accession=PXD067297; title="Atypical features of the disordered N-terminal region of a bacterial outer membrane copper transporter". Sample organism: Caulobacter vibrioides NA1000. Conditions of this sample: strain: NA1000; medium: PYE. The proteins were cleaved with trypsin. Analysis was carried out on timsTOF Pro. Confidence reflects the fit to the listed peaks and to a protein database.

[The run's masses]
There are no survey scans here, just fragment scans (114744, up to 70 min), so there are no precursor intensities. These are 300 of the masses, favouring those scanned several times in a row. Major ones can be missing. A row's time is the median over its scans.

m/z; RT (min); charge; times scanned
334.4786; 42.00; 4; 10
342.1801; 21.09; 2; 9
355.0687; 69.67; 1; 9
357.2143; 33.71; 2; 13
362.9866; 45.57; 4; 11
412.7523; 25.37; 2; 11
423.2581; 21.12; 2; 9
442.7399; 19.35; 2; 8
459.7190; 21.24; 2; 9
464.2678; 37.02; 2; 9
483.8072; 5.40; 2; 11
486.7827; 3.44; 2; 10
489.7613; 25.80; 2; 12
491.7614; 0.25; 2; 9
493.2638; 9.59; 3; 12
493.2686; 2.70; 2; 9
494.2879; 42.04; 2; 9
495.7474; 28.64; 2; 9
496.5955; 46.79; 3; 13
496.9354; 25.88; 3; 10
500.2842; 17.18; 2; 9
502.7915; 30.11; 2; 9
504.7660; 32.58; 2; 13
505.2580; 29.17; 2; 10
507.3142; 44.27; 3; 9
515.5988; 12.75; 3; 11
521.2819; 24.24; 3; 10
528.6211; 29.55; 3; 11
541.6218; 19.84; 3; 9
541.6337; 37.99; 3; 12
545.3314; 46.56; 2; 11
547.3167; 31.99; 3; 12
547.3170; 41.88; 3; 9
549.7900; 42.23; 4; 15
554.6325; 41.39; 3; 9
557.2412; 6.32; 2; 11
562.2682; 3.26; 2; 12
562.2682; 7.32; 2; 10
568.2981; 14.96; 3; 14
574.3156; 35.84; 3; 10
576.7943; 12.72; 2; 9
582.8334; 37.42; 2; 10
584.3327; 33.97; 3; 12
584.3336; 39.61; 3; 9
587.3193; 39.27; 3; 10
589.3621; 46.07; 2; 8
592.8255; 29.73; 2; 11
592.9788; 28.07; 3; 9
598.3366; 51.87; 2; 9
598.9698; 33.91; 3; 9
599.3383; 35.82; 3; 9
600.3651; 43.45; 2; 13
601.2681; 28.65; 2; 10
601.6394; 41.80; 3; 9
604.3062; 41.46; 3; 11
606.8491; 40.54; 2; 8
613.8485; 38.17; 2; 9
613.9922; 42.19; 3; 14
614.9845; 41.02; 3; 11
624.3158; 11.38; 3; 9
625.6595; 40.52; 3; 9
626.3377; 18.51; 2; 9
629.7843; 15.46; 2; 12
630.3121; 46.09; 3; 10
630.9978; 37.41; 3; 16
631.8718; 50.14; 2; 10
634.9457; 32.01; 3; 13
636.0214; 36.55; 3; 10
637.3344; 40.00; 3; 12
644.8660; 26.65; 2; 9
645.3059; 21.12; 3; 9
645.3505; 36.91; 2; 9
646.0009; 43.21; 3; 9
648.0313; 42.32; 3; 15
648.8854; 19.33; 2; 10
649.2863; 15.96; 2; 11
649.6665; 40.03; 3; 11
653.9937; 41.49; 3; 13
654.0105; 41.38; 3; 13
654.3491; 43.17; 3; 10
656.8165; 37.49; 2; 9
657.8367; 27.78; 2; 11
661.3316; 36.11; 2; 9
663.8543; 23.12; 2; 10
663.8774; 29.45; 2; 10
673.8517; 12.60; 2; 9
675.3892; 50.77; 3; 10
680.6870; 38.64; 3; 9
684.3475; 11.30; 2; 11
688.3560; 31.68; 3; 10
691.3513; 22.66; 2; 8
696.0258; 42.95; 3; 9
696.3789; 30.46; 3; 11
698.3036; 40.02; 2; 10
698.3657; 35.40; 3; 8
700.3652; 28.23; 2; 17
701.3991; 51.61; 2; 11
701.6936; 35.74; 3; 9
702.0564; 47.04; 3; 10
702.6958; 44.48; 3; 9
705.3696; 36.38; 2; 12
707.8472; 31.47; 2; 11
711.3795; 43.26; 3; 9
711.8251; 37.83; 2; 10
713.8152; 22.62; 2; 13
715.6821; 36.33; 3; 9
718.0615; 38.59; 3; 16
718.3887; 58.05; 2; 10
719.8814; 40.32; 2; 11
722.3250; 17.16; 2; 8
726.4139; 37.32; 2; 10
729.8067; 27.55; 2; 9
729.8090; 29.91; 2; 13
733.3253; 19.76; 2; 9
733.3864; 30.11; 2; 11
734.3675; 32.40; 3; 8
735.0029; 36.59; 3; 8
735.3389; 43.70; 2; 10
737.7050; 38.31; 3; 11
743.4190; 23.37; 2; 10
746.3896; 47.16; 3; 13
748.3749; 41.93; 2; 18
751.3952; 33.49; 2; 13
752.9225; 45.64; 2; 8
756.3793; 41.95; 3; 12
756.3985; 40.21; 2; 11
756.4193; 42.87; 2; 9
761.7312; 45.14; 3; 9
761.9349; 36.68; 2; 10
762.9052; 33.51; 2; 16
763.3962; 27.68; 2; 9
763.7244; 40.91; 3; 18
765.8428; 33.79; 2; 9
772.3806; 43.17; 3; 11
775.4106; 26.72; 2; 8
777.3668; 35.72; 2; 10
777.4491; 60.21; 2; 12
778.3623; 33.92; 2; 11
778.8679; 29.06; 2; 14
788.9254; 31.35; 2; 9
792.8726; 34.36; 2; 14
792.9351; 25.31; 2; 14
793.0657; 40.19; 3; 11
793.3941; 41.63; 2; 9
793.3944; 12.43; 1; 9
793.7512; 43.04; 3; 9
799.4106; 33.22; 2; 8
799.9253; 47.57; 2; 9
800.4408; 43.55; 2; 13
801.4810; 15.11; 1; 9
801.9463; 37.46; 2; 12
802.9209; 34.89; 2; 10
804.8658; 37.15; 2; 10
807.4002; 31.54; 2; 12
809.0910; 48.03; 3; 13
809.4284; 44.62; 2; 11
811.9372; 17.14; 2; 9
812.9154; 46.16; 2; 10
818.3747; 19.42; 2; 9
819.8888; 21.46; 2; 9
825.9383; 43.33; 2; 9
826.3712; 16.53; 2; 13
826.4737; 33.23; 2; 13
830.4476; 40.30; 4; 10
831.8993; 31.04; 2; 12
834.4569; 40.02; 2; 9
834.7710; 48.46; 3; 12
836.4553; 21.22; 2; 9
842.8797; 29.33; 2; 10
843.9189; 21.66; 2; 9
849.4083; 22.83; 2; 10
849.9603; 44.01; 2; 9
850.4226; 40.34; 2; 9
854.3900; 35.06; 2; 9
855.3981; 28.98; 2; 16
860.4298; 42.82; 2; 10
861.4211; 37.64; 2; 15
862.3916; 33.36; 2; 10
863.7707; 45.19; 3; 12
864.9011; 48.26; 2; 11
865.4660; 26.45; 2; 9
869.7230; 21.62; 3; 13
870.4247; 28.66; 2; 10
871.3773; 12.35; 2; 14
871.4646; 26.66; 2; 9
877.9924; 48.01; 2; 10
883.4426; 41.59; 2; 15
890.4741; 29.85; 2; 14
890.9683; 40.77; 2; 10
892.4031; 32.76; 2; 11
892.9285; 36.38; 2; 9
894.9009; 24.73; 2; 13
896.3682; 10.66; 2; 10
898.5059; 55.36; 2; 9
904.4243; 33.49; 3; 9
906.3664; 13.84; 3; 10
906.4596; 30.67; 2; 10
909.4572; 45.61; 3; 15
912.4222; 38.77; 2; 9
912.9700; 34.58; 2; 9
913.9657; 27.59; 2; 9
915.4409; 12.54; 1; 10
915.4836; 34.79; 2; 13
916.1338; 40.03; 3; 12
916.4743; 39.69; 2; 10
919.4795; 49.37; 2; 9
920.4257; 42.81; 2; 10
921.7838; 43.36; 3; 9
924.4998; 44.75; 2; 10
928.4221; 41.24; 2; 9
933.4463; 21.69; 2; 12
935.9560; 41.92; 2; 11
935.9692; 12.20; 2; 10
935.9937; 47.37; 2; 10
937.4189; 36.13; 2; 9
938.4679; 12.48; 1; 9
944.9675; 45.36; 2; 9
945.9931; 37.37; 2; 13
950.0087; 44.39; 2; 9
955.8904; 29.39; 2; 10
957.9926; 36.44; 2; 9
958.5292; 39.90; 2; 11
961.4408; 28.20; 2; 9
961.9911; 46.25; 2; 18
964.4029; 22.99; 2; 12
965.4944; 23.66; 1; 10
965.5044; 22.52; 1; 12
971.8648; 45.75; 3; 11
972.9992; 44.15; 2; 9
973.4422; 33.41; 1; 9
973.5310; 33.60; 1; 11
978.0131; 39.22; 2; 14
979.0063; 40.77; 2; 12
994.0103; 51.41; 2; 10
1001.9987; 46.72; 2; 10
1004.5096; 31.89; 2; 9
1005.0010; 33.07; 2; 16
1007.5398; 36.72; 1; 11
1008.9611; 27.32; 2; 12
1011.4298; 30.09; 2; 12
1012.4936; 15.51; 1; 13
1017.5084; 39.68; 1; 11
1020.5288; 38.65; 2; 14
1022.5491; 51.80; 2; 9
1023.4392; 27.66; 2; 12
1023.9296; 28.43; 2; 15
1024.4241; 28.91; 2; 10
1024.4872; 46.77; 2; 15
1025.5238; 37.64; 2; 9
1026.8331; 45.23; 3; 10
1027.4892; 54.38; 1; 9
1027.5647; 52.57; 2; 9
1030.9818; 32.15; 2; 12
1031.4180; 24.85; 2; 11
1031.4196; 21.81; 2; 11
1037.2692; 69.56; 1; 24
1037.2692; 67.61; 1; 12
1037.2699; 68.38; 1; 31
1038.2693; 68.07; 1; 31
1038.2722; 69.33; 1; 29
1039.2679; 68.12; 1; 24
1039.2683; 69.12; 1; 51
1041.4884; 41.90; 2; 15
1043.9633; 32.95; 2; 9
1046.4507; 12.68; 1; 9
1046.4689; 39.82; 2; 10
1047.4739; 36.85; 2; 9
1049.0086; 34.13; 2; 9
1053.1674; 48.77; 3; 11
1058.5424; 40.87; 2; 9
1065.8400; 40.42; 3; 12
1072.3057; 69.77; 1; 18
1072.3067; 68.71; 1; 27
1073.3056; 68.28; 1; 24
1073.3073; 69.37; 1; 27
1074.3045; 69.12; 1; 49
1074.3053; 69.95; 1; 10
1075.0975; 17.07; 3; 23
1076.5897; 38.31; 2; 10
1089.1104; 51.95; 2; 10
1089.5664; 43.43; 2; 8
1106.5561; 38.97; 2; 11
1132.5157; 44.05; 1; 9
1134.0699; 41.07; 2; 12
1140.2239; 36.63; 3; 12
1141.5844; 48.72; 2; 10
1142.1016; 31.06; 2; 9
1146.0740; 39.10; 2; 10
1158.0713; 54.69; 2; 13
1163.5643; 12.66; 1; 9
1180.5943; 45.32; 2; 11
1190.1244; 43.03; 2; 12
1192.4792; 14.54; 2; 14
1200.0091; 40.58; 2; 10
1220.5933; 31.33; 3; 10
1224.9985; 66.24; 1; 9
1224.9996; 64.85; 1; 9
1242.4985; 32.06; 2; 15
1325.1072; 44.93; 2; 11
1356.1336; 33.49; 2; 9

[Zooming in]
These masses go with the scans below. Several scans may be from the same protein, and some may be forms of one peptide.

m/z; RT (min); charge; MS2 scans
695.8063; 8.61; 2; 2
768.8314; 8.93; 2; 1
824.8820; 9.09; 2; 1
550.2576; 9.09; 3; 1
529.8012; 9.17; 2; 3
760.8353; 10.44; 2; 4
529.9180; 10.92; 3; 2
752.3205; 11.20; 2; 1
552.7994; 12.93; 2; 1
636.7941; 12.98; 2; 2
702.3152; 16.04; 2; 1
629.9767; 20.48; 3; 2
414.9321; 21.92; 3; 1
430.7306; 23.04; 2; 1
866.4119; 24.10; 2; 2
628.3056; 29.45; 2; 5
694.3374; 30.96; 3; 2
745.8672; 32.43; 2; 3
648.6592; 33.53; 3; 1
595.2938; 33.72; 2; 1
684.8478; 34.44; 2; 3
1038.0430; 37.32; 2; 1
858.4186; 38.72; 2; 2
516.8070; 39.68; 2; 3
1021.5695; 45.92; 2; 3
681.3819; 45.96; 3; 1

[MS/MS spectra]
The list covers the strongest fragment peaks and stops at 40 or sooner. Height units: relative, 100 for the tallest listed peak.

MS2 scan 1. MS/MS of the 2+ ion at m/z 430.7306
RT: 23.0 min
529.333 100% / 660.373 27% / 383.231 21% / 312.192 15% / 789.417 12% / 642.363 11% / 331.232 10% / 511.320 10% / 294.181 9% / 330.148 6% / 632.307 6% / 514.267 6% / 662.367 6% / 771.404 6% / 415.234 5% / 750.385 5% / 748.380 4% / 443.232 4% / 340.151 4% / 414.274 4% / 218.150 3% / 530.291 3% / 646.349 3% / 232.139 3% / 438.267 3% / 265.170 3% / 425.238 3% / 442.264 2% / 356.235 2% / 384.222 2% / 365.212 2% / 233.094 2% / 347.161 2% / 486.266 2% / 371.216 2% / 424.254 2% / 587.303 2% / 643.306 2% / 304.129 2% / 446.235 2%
Matches:
1) AEMPTLAK, probability 0.99
Protein: Thiol:disulfide interchange protein tlpA (CCNA_02293, A0A0H3CAB2)
Fragment annotation:
m/z 218.150: y2
m/z 331.232: y3
m/z 529.333: y5
m/z 265.170: y5++
m/z 660.373: y6
m/z 789.417: y7
m/z 643.306: b6
m/z 414.274: y4-H2O
m/z 511.320: y5-H2O
m/z 642.363: y6-H2O
m/z 771.404: y7-H2O
m/z 304.129: a3
m/z 294.181: internal PTL-H2O
m/z 312.192: internal PTL
m/z 330.148: internal MPT
m/z 383.231: internal PTLA
m/z 443.232: internal MPTL

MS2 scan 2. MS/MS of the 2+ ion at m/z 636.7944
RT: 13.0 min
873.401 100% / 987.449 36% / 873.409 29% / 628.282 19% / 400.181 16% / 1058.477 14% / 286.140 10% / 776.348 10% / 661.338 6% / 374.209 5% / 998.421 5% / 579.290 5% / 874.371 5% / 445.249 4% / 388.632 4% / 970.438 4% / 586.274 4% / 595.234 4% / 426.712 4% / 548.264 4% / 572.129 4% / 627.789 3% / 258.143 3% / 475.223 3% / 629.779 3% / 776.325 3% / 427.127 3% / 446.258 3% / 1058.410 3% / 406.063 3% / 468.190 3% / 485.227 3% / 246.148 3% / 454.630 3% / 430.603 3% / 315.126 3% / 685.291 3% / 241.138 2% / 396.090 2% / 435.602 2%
Matches:
1) DVANPDSEAQAR, probability 0.99
Protein: GTPase HflX (hflX, A0A0H3C7H6)
Fragment annotation:
m/z 374.209: y3
m/z 445.249: y4
m/z 661.338: y6
m/z 776.348: y7
m/z 873.409: y8
m/z 987.449: y9
m/z 1058.477: y10
m/z 579.290: y11++
m/z 286.140: b3
m/z 400.181: b4
m/z 970.438: y9-NH3
m/z 485.227: y9-H2O++
m/z 595.234: b6-NH3
m/z 258.143: a3
m/z 627.789: precursor-H2O++
m/z 628.282: precursor-NH3++

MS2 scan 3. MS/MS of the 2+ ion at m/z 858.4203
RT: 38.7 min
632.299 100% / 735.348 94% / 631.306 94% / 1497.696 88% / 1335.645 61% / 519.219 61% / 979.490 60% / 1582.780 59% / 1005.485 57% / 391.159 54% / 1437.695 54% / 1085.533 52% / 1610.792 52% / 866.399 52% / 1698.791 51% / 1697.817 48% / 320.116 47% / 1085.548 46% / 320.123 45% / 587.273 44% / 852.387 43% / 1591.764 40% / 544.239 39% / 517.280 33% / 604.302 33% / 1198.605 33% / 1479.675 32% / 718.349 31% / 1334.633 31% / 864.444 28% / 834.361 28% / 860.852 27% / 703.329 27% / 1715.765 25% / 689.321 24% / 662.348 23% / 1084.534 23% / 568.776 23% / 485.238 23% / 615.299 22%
Matches: no reliable match

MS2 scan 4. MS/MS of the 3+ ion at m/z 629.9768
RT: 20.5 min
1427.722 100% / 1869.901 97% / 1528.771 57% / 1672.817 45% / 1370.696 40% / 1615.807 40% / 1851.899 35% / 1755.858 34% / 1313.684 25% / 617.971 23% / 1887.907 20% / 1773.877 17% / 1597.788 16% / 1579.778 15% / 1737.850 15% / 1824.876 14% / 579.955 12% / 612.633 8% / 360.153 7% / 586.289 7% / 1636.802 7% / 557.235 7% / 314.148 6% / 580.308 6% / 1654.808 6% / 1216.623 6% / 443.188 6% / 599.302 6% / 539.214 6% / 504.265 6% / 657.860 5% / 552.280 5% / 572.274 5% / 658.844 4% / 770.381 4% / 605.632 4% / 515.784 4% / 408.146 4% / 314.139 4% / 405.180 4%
Matches:
1) GGTGSTGGPGETQIEIDRR, probability 0.99
Protein: GTPase HflX (hflX, A0A0H3C7H6)
Fragment annotation:
m/z 515.784: y8++
m/z 580.308: y9++
m/z 1216.623: y10
m/z 1313.684: y11
m/z 1370.696: y12
m/z 1427.722: y13
m/z 1528.771: y14
m/z 1615.807: y15
m/z 1672.817: y16
m/z 1773.877: y17
m/z 360.153: b5
m/z 1597.788: y15-H2O
m/z 1654.808: y16-H2O
m/z 1755.858: y17-H2O
m/z 443.188: b6-H2O
m/z 557.235: b8-H2O
m/z 1887.907: precursor

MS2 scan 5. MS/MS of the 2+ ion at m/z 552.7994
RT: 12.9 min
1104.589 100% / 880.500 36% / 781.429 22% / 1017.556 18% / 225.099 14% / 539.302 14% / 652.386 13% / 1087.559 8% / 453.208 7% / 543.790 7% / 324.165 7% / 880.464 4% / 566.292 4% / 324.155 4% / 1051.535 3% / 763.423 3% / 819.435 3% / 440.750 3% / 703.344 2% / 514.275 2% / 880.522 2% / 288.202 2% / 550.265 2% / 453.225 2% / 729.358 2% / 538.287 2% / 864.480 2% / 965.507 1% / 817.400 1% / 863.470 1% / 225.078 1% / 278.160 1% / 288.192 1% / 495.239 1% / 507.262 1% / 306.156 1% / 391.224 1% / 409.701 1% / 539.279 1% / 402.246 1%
Matches:
1) SHVELHNIR, probability 0.99
Protein: DUF4112 domain-containing protein (CCNA_02461, A0A0H3CAQ1)
Fragment annotation:
m/z 288.202: y2
m/z 402.246: y3
m/z 539.302: y4
m/z 652.386: y5
m/z 781.429: y6
m/z 391.224: y6++
m/z 880.500: y7
m/z 440.750: y7++
m/z 1017.556: y8
m/z 225.099: b2
m/z 324.165: b3
m/z 453.208: b4
m/z 566.292: b5
m/z 703.344: b6
m/z 817.400: b7
m/z 763.423: y6-H2O
m/z 863.470: y7-NH3
m/z 306.156: b3-H2O
m/z 543.790: precursor-H2O++
m/z 1104.589: precursor
m/z 864.480: y7-NH3 13C

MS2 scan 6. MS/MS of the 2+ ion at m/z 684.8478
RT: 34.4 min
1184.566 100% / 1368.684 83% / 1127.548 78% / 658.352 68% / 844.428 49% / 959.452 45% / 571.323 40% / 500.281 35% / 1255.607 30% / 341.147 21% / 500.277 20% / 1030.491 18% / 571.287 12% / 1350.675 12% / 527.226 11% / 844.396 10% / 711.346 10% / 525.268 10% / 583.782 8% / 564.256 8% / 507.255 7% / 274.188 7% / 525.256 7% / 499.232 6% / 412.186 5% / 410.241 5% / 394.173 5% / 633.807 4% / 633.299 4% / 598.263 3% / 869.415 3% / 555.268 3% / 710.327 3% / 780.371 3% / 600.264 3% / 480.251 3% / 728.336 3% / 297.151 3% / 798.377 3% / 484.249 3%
Matches:
1) LAGPADWSAPEVR, probability 0.99
Protein: Thiol:disulfide interchange protein tlpA (CCNA_02293, A0A0H3CAB2)
Fragment annotation:
m/z 274.188: y2
m/z 500.281: y4
m/z 571.323: y5
m/z 658.352: y6
m/z 844.428: y7
m/z 959.452: y8
m/z 1030.491: y9
m/z 1127.548: y10
m/z 1184.566: y11
m/z 1255.607: y12
m/z 410.241: b5
m/z 525.268: b6
m/z 711.346: b7
m/z 798.377: b8
m/z 869.415: b9
m/z 555.268: y10-H2O++
m/z 583.782: y11-H2O++
m/z 507.255: b6-H2O
m/z 780.371: b8-H2O
m/z 1368.684: precursor
m/z 341.147: internal GPAD

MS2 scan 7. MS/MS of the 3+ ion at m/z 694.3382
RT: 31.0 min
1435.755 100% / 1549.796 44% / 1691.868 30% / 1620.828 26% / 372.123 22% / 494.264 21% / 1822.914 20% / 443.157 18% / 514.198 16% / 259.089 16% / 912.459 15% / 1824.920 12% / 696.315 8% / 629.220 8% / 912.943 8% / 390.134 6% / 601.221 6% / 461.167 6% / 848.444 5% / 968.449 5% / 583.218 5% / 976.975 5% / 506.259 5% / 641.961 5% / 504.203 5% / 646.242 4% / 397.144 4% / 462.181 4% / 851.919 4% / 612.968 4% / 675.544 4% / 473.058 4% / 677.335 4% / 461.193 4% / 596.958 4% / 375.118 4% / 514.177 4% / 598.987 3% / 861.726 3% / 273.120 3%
Matches:
1) EEMAANPPLVTYRDPSYK, probability 0.90
Protein: Thiol:disulfide interchange protein tlpA (CCNA_02293, A0A0H3CAB2)
Fragment annotation:
m/z 494.264: y4
m/z 1435.755: y12
m/z 1549.796: y13
m/z 1620.828: y14
m/z 1691.868: y15
m/z 1822.914: y16
m/z 259.089: b2
m/z 390.134: b3
m/z 461.167: b4
m/z 646.242: b6
m/z 372.123: b3-H2O
m/z 443.157: b4-H2O
m/z 514.198: b5-H2O
m/z 629.220: b6-NH3

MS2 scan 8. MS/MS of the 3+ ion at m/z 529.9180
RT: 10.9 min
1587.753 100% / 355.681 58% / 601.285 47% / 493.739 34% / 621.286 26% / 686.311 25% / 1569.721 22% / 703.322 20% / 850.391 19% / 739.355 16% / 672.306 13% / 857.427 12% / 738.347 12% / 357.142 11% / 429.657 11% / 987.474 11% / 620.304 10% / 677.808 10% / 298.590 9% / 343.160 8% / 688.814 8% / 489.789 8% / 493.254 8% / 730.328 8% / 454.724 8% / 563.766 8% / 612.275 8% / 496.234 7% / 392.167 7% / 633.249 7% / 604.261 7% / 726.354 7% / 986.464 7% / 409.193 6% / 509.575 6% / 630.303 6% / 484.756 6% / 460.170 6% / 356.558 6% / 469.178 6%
Matches:
1) TLDRDHVMSADEAK, probability 0.40
2) none of these, probability 0.60
Fragment annotation:
m/z 850.391: y8
m/z 987.474: y9
m/z 496.234: y13+++
m/z 601.285: b5
m/z 738.347: b6
m/z 563.766: b10++
m/z 621.286: b11++
m/z 612.275: b11-H2O++
m/z 409.193: internal RDH

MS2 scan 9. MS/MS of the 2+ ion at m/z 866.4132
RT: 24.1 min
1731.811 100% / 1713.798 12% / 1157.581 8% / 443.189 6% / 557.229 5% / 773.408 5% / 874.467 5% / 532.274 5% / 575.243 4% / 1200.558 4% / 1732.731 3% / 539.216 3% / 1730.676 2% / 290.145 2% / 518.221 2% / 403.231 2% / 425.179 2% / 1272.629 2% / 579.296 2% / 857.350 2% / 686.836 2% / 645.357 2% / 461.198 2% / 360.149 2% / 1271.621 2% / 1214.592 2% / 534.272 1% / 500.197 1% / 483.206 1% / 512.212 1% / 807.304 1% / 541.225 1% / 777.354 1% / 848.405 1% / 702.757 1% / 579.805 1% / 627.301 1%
Against scan 4, the neutral mass is about 156.10 Da lighter. Recurring here: scan 4's b5. Shifted by that mass: that scan's y11 to 1157.581 (y10 here), y12 to 1214.592 (y11 here), y13 to 1271.621 (y12 here).
Matches:
1) GGTGSTGGPGETQIEIDR, probability 0.99
Protein: GTPase HflX (hflX, A0A0H3C7H6)
Fragment annotation:
m/z 290.145: y2
m/z 403.231: y3
m/z 532.274: y4
m/z 645.357: y5
m/z 773.408: y6
m/z 874.467: y7
m/z 1157.581: y10
m/z 579.296: y10++
m/z 1214.592: y11
m/z 1271.621: y12
m/z 686.836: y13++
m/z 360.149: b5
m/z 461.198: b6
m/z 518.221: b7
m/z 575.243: b8
m/z 1200.558: b14
m/z 627.301: y12-H2O++
m/z 443.189: b6-H2O
m/z 557.229: b8-H2O
m/z 1731.811: precursor
m/z 1272.629: y12 13C

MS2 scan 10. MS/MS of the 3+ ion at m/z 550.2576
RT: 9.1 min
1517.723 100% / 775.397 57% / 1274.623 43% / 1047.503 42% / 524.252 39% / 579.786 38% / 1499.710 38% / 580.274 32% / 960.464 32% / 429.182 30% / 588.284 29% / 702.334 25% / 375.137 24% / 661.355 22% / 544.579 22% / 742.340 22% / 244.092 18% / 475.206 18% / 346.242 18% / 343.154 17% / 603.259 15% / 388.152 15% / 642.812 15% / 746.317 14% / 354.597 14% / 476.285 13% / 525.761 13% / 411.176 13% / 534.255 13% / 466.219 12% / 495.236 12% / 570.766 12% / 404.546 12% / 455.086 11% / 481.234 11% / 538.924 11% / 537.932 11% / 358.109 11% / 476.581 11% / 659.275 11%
Matches:
1) MNEVQSGQNGEEAKK, probability 0.99
Protein: Thiol:disulfide interchange protein tlpA (CCNA_02293, A0A0H3CAB2)
Fragment annotation:
m/z 346.242: y3
m/z 661.355: y6
m/z 775.397: y7
m/z 960.464: y9
m/z 1047.503: y10
m/z 524.252: y10++
m/z 588.284: y11++
m/z 1274.623: y12
m/z 702.334: y13++
m/z 1517.723: y14
m/z 375.137: b3
m/z 746.317: b7
m/z 1499.710: y14-H2O
m/z 358.109: b3-NH3
m/z 544.579: precursor-NH3+++
m/z 244.092: internal NE

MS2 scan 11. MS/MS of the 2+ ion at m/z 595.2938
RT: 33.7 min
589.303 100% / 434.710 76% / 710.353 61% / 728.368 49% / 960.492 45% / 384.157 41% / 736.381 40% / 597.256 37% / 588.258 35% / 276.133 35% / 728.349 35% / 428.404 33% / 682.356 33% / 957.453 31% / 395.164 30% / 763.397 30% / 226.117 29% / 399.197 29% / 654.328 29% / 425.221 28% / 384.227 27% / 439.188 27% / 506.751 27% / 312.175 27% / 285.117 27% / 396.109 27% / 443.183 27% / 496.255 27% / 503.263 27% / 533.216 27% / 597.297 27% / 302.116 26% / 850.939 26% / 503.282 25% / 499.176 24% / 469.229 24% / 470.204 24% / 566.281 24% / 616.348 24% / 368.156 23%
Matches:
1) QFPGAQVSAAVD, probability 0.60
2) none of these, probability 0.40
Protein: GTPase HflX (hflX, A0A0H3C7H6), if the peptide is right
Fragment annotation:
m/z 276.133: b2
m/z 728.368: b7
m/z 710.353: b7-H2O

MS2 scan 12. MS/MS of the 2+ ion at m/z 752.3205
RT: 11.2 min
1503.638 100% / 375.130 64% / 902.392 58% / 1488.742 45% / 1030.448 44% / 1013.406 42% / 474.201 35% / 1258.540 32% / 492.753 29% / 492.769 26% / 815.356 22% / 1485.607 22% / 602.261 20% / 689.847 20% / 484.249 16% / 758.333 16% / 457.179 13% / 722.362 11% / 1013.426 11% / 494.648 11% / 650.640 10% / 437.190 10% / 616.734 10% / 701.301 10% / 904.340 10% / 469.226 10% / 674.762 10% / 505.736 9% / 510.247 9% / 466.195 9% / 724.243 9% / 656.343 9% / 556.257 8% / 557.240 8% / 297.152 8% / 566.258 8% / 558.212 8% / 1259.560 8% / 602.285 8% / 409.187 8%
Matches:
1) MNEVQSGQN[Ammonia-loss]GEEAK, probability 0.30
2) MNEVQSGQ[Ammonia-loss]NGEEAK, probability 0.10
3) none of these, probability 0.60
Protein: Thiol:disulfide interchange protein tlpA (CCNA_02293, A0A0H3CAB2), if the peptide is right
Fragment annotation, assuming the first:
m/z 758.333: y7
m/z 815.356: y8
m/z 902.392: y9
m/z 1030.448: y10
m/z 1258.540: y12
m/z 375.130: b3
m/z 474.201: b4
m/z 602.261: b5
m/z 1013.426: y10-NH3
m/z 556.257: y11-H2O++
m/z 457.179: b4-NH3
m/z 1503.638: precursor

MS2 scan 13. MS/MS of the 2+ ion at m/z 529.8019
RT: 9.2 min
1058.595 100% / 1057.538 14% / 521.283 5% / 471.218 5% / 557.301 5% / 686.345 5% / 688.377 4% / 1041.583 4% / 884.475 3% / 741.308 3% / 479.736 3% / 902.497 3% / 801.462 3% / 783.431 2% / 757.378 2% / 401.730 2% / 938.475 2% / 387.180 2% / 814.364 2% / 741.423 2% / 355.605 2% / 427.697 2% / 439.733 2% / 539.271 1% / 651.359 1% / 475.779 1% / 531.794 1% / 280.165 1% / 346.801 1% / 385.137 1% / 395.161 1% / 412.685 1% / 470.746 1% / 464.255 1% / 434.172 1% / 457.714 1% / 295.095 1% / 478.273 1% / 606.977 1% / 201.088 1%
Matches:
1) KELEEVRR, probability 0.90
Protein: GTPase HflX (hflX, A0A0H3C7H6)
Fragment annotation:
m/z 280.165: y4++
m/z 688.377: y5
m/z 801.462: y6
m/z 884.475: b7
m/z 521.283: precursor-NH3++
m/z 1058.595: precursor

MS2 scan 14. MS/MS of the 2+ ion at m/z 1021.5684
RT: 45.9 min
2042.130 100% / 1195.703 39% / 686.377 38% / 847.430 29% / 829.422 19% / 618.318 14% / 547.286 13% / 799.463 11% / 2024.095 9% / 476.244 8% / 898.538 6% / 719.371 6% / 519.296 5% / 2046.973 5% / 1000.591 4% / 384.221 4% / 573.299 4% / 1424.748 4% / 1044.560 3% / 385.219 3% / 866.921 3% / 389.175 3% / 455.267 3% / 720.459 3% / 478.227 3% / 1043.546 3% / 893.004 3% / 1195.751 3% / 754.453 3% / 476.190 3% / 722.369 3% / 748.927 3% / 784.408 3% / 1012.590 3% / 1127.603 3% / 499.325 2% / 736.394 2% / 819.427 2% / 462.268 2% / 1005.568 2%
Matches:
1) LQAAYATQPVTVLPISVDR, probability 0.99
Protein: Thiol:disulfide interchange protein tlpA (CCNA_02293, A0A0H3CAB2)
Fragment annotation:
m/z 476.244: y4
m/z 686.377: y6
m/z 799.463: y7
m/z 898.538: y8
m/z 1195.703: y11
m/z 384.221: b4
m/z 547.286: b5
m/z 618.318: b6
m/z 719.371: b7
m/z 847.430: b8
m/z 1043.546: b10
m/z 829.422: b8-H2O
m/z 819.427: a8
m/z 2042.130: precursor

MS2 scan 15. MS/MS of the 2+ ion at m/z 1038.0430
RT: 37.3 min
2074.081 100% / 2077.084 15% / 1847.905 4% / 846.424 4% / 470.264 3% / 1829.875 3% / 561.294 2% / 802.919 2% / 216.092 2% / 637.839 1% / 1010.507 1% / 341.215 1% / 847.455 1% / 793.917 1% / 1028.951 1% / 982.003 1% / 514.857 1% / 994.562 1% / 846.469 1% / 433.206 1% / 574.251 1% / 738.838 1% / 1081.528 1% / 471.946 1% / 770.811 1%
Matches: unidentified

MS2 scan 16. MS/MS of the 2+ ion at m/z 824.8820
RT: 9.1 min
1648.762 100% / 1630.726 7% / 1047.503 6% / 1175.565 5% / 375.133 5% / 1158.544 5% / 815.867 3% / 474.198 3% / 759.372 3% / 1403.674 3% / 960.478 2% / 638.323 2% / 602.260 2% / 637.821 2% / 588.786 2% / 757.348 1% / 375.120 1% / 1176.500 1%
Same neutral mass as scan 10, at another charge and at about the same time. Shared peaks include scan 10's b3, y9 and y10.
Matches:
1) MNEVQSGQNGEEAKK, probability 0.90
Protein: Thiol:disulfide interchange protein tlpA (CCNA_02293, A0A0H3CAB2)
Fragment annotation:
m/z 960.478: y9
m/z 1047.503: y10
m/z 1175.565: y11
m/z 637.821: y12++
m/z 1403.674: y13
m/z 759.372: y14++
m/z 375.133: b3
m/z 474.198: b4
m/z 602.260: b5
m/z 1158.544: y11-NH3
m/z 1648.762: precursor
m/z 638.323: y12++ 13C

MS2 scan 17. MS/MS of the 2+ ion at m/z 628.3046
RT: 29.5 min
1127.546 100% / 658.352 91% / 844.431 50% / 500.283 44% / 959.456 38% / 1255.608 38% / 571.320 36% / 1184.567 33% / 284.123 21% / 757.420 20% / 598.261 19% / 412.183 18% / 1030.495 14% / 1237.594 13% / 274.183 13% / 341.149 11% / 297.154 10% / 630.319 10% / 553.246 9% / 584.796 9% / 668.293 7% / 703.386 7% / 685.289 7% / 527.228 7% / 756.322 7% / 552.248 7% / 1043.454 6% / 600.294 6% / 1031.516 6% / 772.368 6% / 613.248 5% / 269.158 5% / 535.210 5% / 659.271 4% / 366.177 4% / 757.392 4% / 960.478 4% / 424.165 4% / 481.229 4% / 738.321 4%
Against scan 6, the neutral mass is about 113.09 Da lighter. Recurring here: that scan's y4, y5, y6, y7, y8, y9, y10 and y11. Moved by the same mass: scan 6's b5 to 297.154 (b4 here), b6 to 412.183 (b5 here), b7 to 598.261 (b6 here), b8 to 685.289 (b7 here), b9 to 756.322 (b8 here).
Matches:
1) AGPADWSAPEVR, probability 0.99
Protein: Thiol:disulfide interchange protein tlpA (CCNA_02293, A0A0H3CAB2)
Fragment annotation:
m/z 274.183: y2
m/z 500.283: y4
m/z 571.320: y5
m/z 658.352: y6
m/z 844.431: y7
m/z 959.456: y8
m/z 1030.495: y9
m/z 1127.546: y10
m/z 1184.567: y11
m/z 297.154: b4
m/z 412.183: b5
m/z 598.261: b6
m/z 685.289: b7
m/z 756.322: b8
m/z 738.321: b8-H2O
m/z 269.158: a4
m/z 1255.608: precursor
m/z 284.123: internal PAD

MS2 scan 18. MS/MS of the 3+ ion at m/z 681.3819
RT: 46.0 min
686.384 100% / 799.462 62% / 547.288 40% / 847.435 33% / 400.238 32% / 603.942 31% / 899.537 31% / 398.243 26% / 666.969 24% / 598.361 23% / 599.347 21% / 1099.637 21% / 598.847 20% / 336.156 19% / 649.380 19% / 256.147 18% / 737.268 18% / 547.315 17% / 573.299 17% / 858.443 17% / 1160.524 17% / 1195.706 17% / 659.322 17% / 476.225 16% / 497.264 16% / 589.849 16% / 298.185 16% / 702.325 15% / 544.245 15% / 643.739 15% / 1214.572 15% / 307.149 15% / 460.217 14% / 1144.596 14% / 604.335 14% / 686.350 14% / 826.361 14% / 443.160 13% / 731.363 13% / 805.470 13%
Same neutral mass as scan 14, at another charge and at about the same time. Shared peaks include that scan's b5, b8, y6, y7 and y11.
Matches:
1) LQAAYATQPVTVLPISVDR, probability 0.90
Protein: Thiol:disulfide interchange protein tlpA (CCNA_02293, A0A0H3CAB2)
Fragment annotation:
m/z 686.384: y6
m/z 799.462: y7
m/z 400.238: y7++
m/z 1195.706: y11
m/z 598.361: y11++
m/z 547.288: b5
m/z 847.435: b8
m/z 1144.596: b11
m/z 589.849: y11-NH3++
m/z 336.156: internal YAT

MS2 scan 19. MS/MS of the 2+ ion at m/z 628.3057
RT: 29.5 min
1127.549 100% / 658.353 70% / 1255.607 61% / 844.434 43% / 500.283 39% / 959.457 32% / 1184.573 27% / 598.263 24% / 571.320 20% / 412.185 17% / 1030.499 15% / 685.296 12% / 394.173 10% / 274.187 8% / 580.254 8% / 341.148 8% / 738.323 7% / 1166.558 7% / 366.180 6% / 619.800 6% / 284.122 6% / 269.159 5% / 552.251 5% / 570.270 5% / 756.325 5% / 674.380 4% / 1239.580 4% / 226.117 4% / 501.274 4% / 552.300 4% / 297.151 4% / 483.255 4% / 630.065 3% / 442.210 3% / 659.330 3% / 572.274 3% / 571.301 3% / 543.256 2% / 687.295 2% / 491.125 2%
The same precursor as scan 17 and at about the same time. The peaks in common include that scan's y4, y5, y6, y7, y8, y9, y10 and y11.
Matches:
1) AGPADWSAPEVR, probability 0.99
Protein: Thiol:disulfide interchange protein tlpA (CCNA_02293, A0A0H3CAB2)
Fragment annotation:
m/z 274.187: y2
m/z 500.283: y4
m/z 571.320: y5
m/z 658.353: y6
m/z 844.434: y7
m/z 959.457: y8
m/z 1030.499: y9
m/z 1127.549: y10
m/z 1184.573: y11
m/z 226.117: b3
m/z 412.185: b5
m/z 598.263: b6
m/z 685.296: b7
m/z 756.325: b8
m/z 483.255: y4-NH3
m/z 1166.558: y11-H2O
m/z 394.173: b5-H2O
m/z 580.254: b6-H2O
m/z 738.323: b8-H2O
m/z 570.270: a6
m/z 619.800: precursor-NH3++
m/z 1255.607: precursor
m/z 284.122: internal PAD
m/z 341.148: internal GPAD
m/z 442.210: internal WSAP

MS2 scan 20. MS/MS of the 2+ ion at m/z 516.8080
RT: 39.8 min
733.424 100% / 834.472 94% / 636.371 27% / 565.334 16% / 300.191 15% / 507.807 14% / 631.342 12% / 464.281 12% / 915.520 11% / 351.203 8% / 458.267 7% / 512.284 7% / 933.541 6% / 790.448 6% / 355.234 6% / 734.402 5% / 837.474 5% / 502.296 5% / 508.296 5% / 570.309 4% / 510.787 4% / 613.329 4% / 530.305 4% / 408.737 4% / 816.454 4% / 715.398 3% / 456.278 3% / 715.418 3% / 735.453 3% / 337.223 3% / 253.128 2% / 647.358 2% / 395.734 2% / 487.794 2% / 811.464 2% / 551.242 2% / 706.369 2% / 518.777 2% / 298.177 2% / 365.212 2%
Matches:
1) VVTPATLFGK, probability 0.99
Protein: GTPase HflX (hflX, A0A0H3C7H6)
Fragment annotation:
m/z 351.203: y3
m/z 464.281: y4
m/z 565.334: y5
m/z 636.371: y6
m/z 733.424: y7
m/z 834.472: y8
m/z 933.541: y9
m/z 300.191: b3
m/z 715.418: y7-H2O
m/z 816.454: y8-H2O
m/z 408.737: y8-H2O++
m/z 458.267: y9-H2O++
m/z 811.464: b8-H2O
m/z 507.807: precursor-H2O++
m/z 508.296: precursor-NH3++
m/z 298.177: internal VTP

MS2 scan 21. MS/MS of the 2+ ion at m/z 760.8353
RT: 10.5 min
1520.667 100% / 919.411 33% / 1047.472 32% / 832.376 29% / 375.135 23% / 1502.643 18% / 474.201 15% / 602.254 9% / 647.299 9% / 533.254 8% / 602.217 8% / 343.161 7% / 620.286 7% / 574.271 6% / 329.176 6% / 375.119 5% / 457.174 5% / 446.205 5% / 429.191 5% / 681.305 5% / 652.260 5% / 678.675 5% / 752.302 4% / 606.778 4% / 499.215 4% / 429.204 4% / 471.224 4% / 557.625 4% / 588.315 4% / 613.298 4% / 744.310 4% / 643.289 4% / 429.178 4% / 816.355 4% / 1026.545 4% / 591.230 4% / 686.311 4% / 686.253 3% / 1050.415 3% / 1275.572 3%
Relative to scan 16, this peptide measures about 128.09 Da lighter. Recurring here: scan 16's b3, b4 and b5. Moved by the same mass: scan 16's y9 to 832.376 (y8 here), y10 to 919.411 (y9 here), y11 to 1047.472 (y10 here), y13 to 1275.572 (y12 here).
Matches:
1) MNEVQSGQNGEEAK, probability 0.99
Protein: Thiol:disulfide interchange protein tlpA (CCNA_02293, A0A0H3CAB2)
Fragment annotation:
m/z 533.254: y5
m/z 647.299: y6
m/z 832.376: y8
m/z 919.411: y9
m/z 1047.472: y10
m/z 1275.572: y12
m/z 375.135: b3
m/z 474.201: b4
m/z 602.254: b5
m/z 329.176: y3-H2O
m/z 686.311: y13-H2O++
m/z 457.174: b4-NH3
m/z 446.205: a4
m/z 1520.667: precursor
m/z 343.161: internal NEV

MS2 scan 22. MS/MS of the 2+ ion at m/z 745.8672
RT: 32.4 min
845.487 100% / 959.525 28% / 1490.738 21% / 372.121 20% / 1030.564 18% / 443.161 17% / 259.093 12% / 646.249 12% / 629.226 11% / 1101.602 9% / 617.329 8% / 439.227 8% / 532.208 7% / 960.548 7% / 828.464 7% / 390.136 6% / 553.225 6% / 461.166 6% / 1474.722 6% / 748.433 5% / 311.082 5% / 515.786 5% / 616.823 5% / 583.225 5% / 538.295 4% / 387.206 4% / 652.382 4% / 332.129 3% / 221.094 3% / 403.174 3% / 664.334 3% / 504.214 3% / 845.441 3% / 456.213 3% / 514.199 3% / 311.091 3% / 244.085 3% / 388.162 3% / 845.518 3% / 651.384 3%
Compared with scan 7, the neutral mass is about 590.27 Da lighter. The peaks in common include scan 7's b2, b3, b4 and b6. Moved by the same mass: scan 7's y12 to 845.487 (y7 here), y13 to 959.525 (y8 here), y14 to 1030.564 (y9 here), y15 to 1101.602 (y10 here).
Matches:
1) EEMAANPPLVTYR, probability 0.99
Protein: Thiol:disulfide interchange protein tlpA (CCNA_02293, A0A0H3CAB2)
Fragment annotation:
m/z 439.227: y3
m/z 538.295: y4
m/z 651.384: y5
m/z 748.433: y6
m/z 845.487: y7
m/z 959.525: y8
m/z 1030.564: y9
m/z 515.786: y9++
m/z 1101.602: y10
m/z 616.823: y11++
m/z 259.093: b2
m/z 390.136: b3
m/z 461.166: b4
m/z 532.208: b5
m/z 646.249: b6
m/z 828.464: y7-NH3
m/z 372.121: b3-H2O
m/z 443.161: b4-H2O
m/z 514.199: b5-H2O
m/z 629.226: b6-NH3
m/z 504.214: a5
m/z 332.129: internal EMA
m/z 388.162: internal MAAN

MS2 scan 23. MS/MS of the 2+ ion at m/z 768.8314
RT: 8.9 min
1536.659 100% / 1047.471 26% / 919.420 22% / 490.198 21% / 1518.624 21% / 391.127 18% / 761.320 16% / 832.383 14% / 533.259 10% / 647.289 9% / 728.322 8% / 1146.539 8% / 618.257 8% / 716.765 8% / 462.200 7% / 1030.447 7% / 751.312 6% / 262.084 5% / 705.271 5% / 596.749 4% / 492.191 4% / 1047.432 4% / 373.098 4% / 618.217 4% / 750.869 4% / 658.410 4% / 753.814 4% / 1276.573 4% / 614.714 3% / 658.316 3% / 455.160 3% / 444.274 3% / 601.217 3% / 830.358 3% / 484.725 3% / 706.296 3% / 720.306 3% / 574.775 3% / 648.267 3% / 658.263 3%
Compared with scan 21, the neutral mass is about 15.99 Da heavier. The peaks in common include that scan's y5, y6, y8, y9 and y10. Shifted by that mass: that scan's b3 to 391.127, b4 to 490.198, b5 to 618.257.
Matches:
1) M[Oxidation]NEVQSGQNGEEAK, probability 0.99
Protein: Thiol:disulfide interchange protein tlpA (CCNA_02293, A0A0H3CAB2)
Fragment annotation:
m/z 533.259: y5
m/z 647.289: y6
m/z 832.383: y8
m/z 919.420: y9
m/z 1047.471: y10
m/z 1146.539: y11
m/z 262.084: b2
m/z 391.127: b3
m/z 490.198: b4
m/z 618.257: b5
m/z 1030.447: y10-NH3
m/z 462.200: a4
m/z 1536.659: precursor

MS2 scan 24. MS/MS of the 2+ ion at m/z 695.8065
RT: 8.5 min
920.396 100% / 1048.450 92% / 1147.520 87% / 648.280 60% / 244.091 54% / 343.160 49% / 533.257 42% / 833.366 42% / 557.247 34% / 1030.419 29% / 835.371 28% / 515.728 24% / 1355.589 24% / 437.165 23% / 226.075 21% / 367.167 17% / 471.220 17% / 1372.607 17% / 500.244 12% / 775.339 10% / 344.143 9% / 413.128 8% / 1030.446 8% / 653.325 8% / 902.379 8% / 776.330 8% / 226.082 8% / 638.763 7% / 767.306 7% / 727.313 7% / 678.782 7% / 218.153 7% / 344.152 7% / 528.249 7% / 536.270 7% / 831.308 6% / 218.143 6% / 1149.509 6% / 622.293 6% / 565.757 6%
Matches:
1) NEVQSGQN[Deamidated]GEEAK, probability 0.99
Protein: Thiol:disulfide interchange protein tlpA (CCNA_02293, A0A0H3CAB2)
Fragment annotation:
m/z 218.153: y2
m/z 533.257: y5
m/z 648.280: y6
m/z 776.330: y7
m/z 833.366: y8
m/z 920.396: y9
m/z 1048.450: y10
m/z 1147.520: y11
m/z 244.091: b2
m/z 343.160: b3
m/z 471.220: b4
m/z 902.379: y9-H2O
m/z 1030.446: y10-H2O
m/z 515.728: y10-H2O++
m/z 565.757: y11-NH3++
m/z 226.082: b2-H2O

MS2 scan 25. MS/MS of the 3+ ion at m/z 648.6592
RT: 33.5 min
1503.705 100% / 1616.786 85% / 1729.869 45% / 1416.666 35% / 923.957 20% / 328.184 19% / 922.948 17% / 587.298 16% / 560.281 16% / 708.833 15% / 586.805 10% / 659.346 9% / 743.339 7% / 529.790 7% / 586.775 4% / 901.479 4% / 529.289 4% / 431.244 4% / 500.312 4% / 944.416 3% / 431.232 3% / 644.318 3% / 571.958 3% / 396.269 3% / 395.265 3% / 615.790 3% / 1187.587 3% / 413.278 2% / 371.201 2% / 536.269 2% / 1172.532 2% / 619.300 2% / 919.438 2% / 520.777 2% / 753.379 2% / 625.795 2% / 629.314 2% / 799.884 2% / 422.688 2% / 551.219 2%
Matches:
1) VDLLSEDDREIVEGQAR, probability 0.99
Protein: GTPase HflX (hflX, A0A0H3C7H6)
Fragment annotation:
m/z 431.232: y4
m/z 560.281: y5
m/z 659.346: y6
m/z 901.479: y8
m/z 529.289: y9++
m/z 586.805: y10++
m/z 644.318: y11++
m/z 1416.666: y12
m/z 708.833: y12++
m/z 1503.705: y13
m/z 1616.786: y14
m/z 1729.869: y15
m/z 922.948: y16++
m/z 328.184: b3
m/z 1172.532: b10
m/z 586.775: b10++
m/z 520.777: y9-NH3++
m/z 743.339: y13-H2O++
m/z 799.884: y14-H2O++

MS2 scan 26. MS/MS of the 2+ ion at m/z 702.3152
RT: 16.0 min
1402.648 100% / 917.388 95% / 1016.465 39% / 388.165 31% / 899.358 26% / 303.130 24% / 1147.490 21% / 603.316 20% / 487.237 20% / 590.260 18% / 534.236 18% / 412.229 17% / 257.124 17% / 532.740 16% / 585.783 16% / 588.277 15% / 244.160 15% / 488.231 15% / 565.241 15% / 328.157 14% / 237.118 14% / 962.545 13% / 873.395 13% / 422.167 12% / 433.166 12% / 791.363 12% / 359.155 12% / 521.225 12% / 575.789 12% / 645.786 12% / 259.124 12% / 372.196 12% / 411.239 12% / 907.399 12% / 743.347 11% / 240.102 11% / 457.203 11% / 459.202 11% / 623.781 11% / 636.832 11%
Matches: none found

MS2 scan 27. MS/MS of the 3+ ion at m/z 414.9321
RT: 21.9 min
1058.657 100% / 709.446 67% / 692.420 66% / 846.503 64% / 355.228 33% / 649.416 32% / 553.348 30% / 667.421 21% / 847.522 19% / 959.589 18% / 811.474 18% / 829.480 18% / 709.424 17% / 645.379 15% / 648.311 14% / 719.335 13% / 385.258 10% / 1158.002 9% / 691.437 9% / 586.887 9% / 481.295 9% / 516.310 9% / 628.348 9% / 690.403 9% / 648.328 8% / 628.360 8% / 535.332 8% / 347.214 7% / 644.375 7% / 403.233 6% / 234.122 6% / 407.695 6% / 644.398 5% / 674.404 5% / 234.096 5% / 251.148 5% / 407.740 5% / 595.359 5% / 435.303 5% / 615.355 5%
Matches:
1) ALVIHPARPLR, probability 0.99
Protein: GTPase HflX (hflX, A0A0H3C7H6)
Fragment annotation:
m/z 385.258: y3
m/z 709.446: y6
m/z 355.228: y6++
m/z 846.503: y7
m/z 959.589: y8
m/z 1058.657: y9
m/z 692.420: y6-NH3
m/z 829.480: y7-NH3
m/z 251.148: internal IH
m/z 535.332: internal PARPL

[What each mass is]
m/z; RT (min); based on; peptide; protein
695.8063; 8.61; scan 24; NEVQSGQN[Deamidated]GEEAK; Thiol:disulfide interchange protein tlpA (A0A0H3CAB2)
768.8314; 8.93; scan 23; M[Oxidation]NEVQSGQNGEEAK; Thiol:disulfide interchange protein tlpA (A0A0H3CAB2)
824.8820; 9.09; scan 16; MNEVQSGQNGEEAKK; Thiol:disulfide interchange protein tlpA (A0A0H3CAB2)
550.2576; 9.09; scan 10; MNEVQSGQNGEEAKK; Thiol:disulfide interchange protein tlpA (A0A0H3CAB2)
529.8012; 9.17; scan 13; KELEEVRR; hflX
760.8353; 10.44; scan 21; MNEVQSGQNGEEAK; Thiol:disulfide interchange protein tlpA (A0A0H3CAB2)
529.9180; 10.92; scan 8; TLDRDHVMSADEAK (only a guess); -
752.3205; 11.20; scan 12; MNEVQSGQN[Ammonia-loss]GEEAK (only a guess); Thiol:disulfide interchange protein tlpA (A0A0H3CAB2), if the peptide is right
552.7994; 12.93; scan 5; SHVELHNIR; DUF4112 domain-containing protein (A0A0H3CAQ1)
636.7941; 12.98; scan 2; DVANPDSEAQAR; hflX
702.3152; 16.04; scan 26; unassigned; -
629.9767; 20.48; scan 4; GGTGSTGGPGETQIEIDRR; hflX
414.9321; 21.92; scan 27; ALVIHPARPLR; hflX
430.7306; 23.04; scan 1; AEMPTLAK; Thiol:disulfide interchange protein tlpA (A0A0H3CAB2)
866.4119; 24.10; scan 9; GGTGSTGGPGETQIEIDR; hflX
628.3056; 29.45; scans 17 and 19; AGPADWSAPEVR; Thiol:disulfide interchange protein tlpA (A0A0H3CAB2)
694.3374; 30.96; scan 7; EEMAANPPLVTYRDPSYK; Thiol:disulfide interchange protein tlpA (A0A0H3CAB2)
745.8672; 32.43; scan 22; EEMAANPPLVTYR; Thiol:disulfide interchange protein tlpA (A0A0H3CAB2)
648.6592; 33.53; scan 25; VDLLSEDDREIVEGQAR; hflX
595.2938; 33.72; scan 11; QFPGAQVSAAVD (uncertain); hflX, if the peptide is right
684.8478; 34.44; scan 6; LAGPADWSAPEVR; Thiol:disulfide interchange protein tlpA (A0A0H3CAB2)
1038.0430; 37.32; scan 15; unassigned; -
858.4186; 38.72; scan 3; unassigned; -
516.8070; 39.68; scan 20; VVTPATLFGK; hflX
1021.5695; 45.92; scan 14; LQAAYATQPVTVLPISVDR; Thiol:disulfide interchange protein tlpA (A0A0H3CAB2)
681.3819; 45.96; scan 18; LQAAYATQPVTVLPISVDR; Thiol:disulfide interchange protein tlpA (A0A0H3CAB2)

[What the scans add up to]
- Scans 1, 6, 7, 10, 14, 16, 17, 18, 19, 21, 22, 23 and 24: 9 peptides of Thiol:disulfide interchange protein tlpA (CCNA_02293, A0A0H3CAB2). These scans cover residues 1-15, 108-134, 143-160 and 188-200 of its 210 residues. Scan 12 may belong here too.
- Scans 2, 4, 9, 13, 20, 25 and 27: 7 peptides of GTPase HflX (hflX, A0A0H3C7H6). These scans cover residues 18-28, 66-75, 163-181, 192-199, 301-312 and 338-354 of its 446 residues. Scan 11 may belong here too.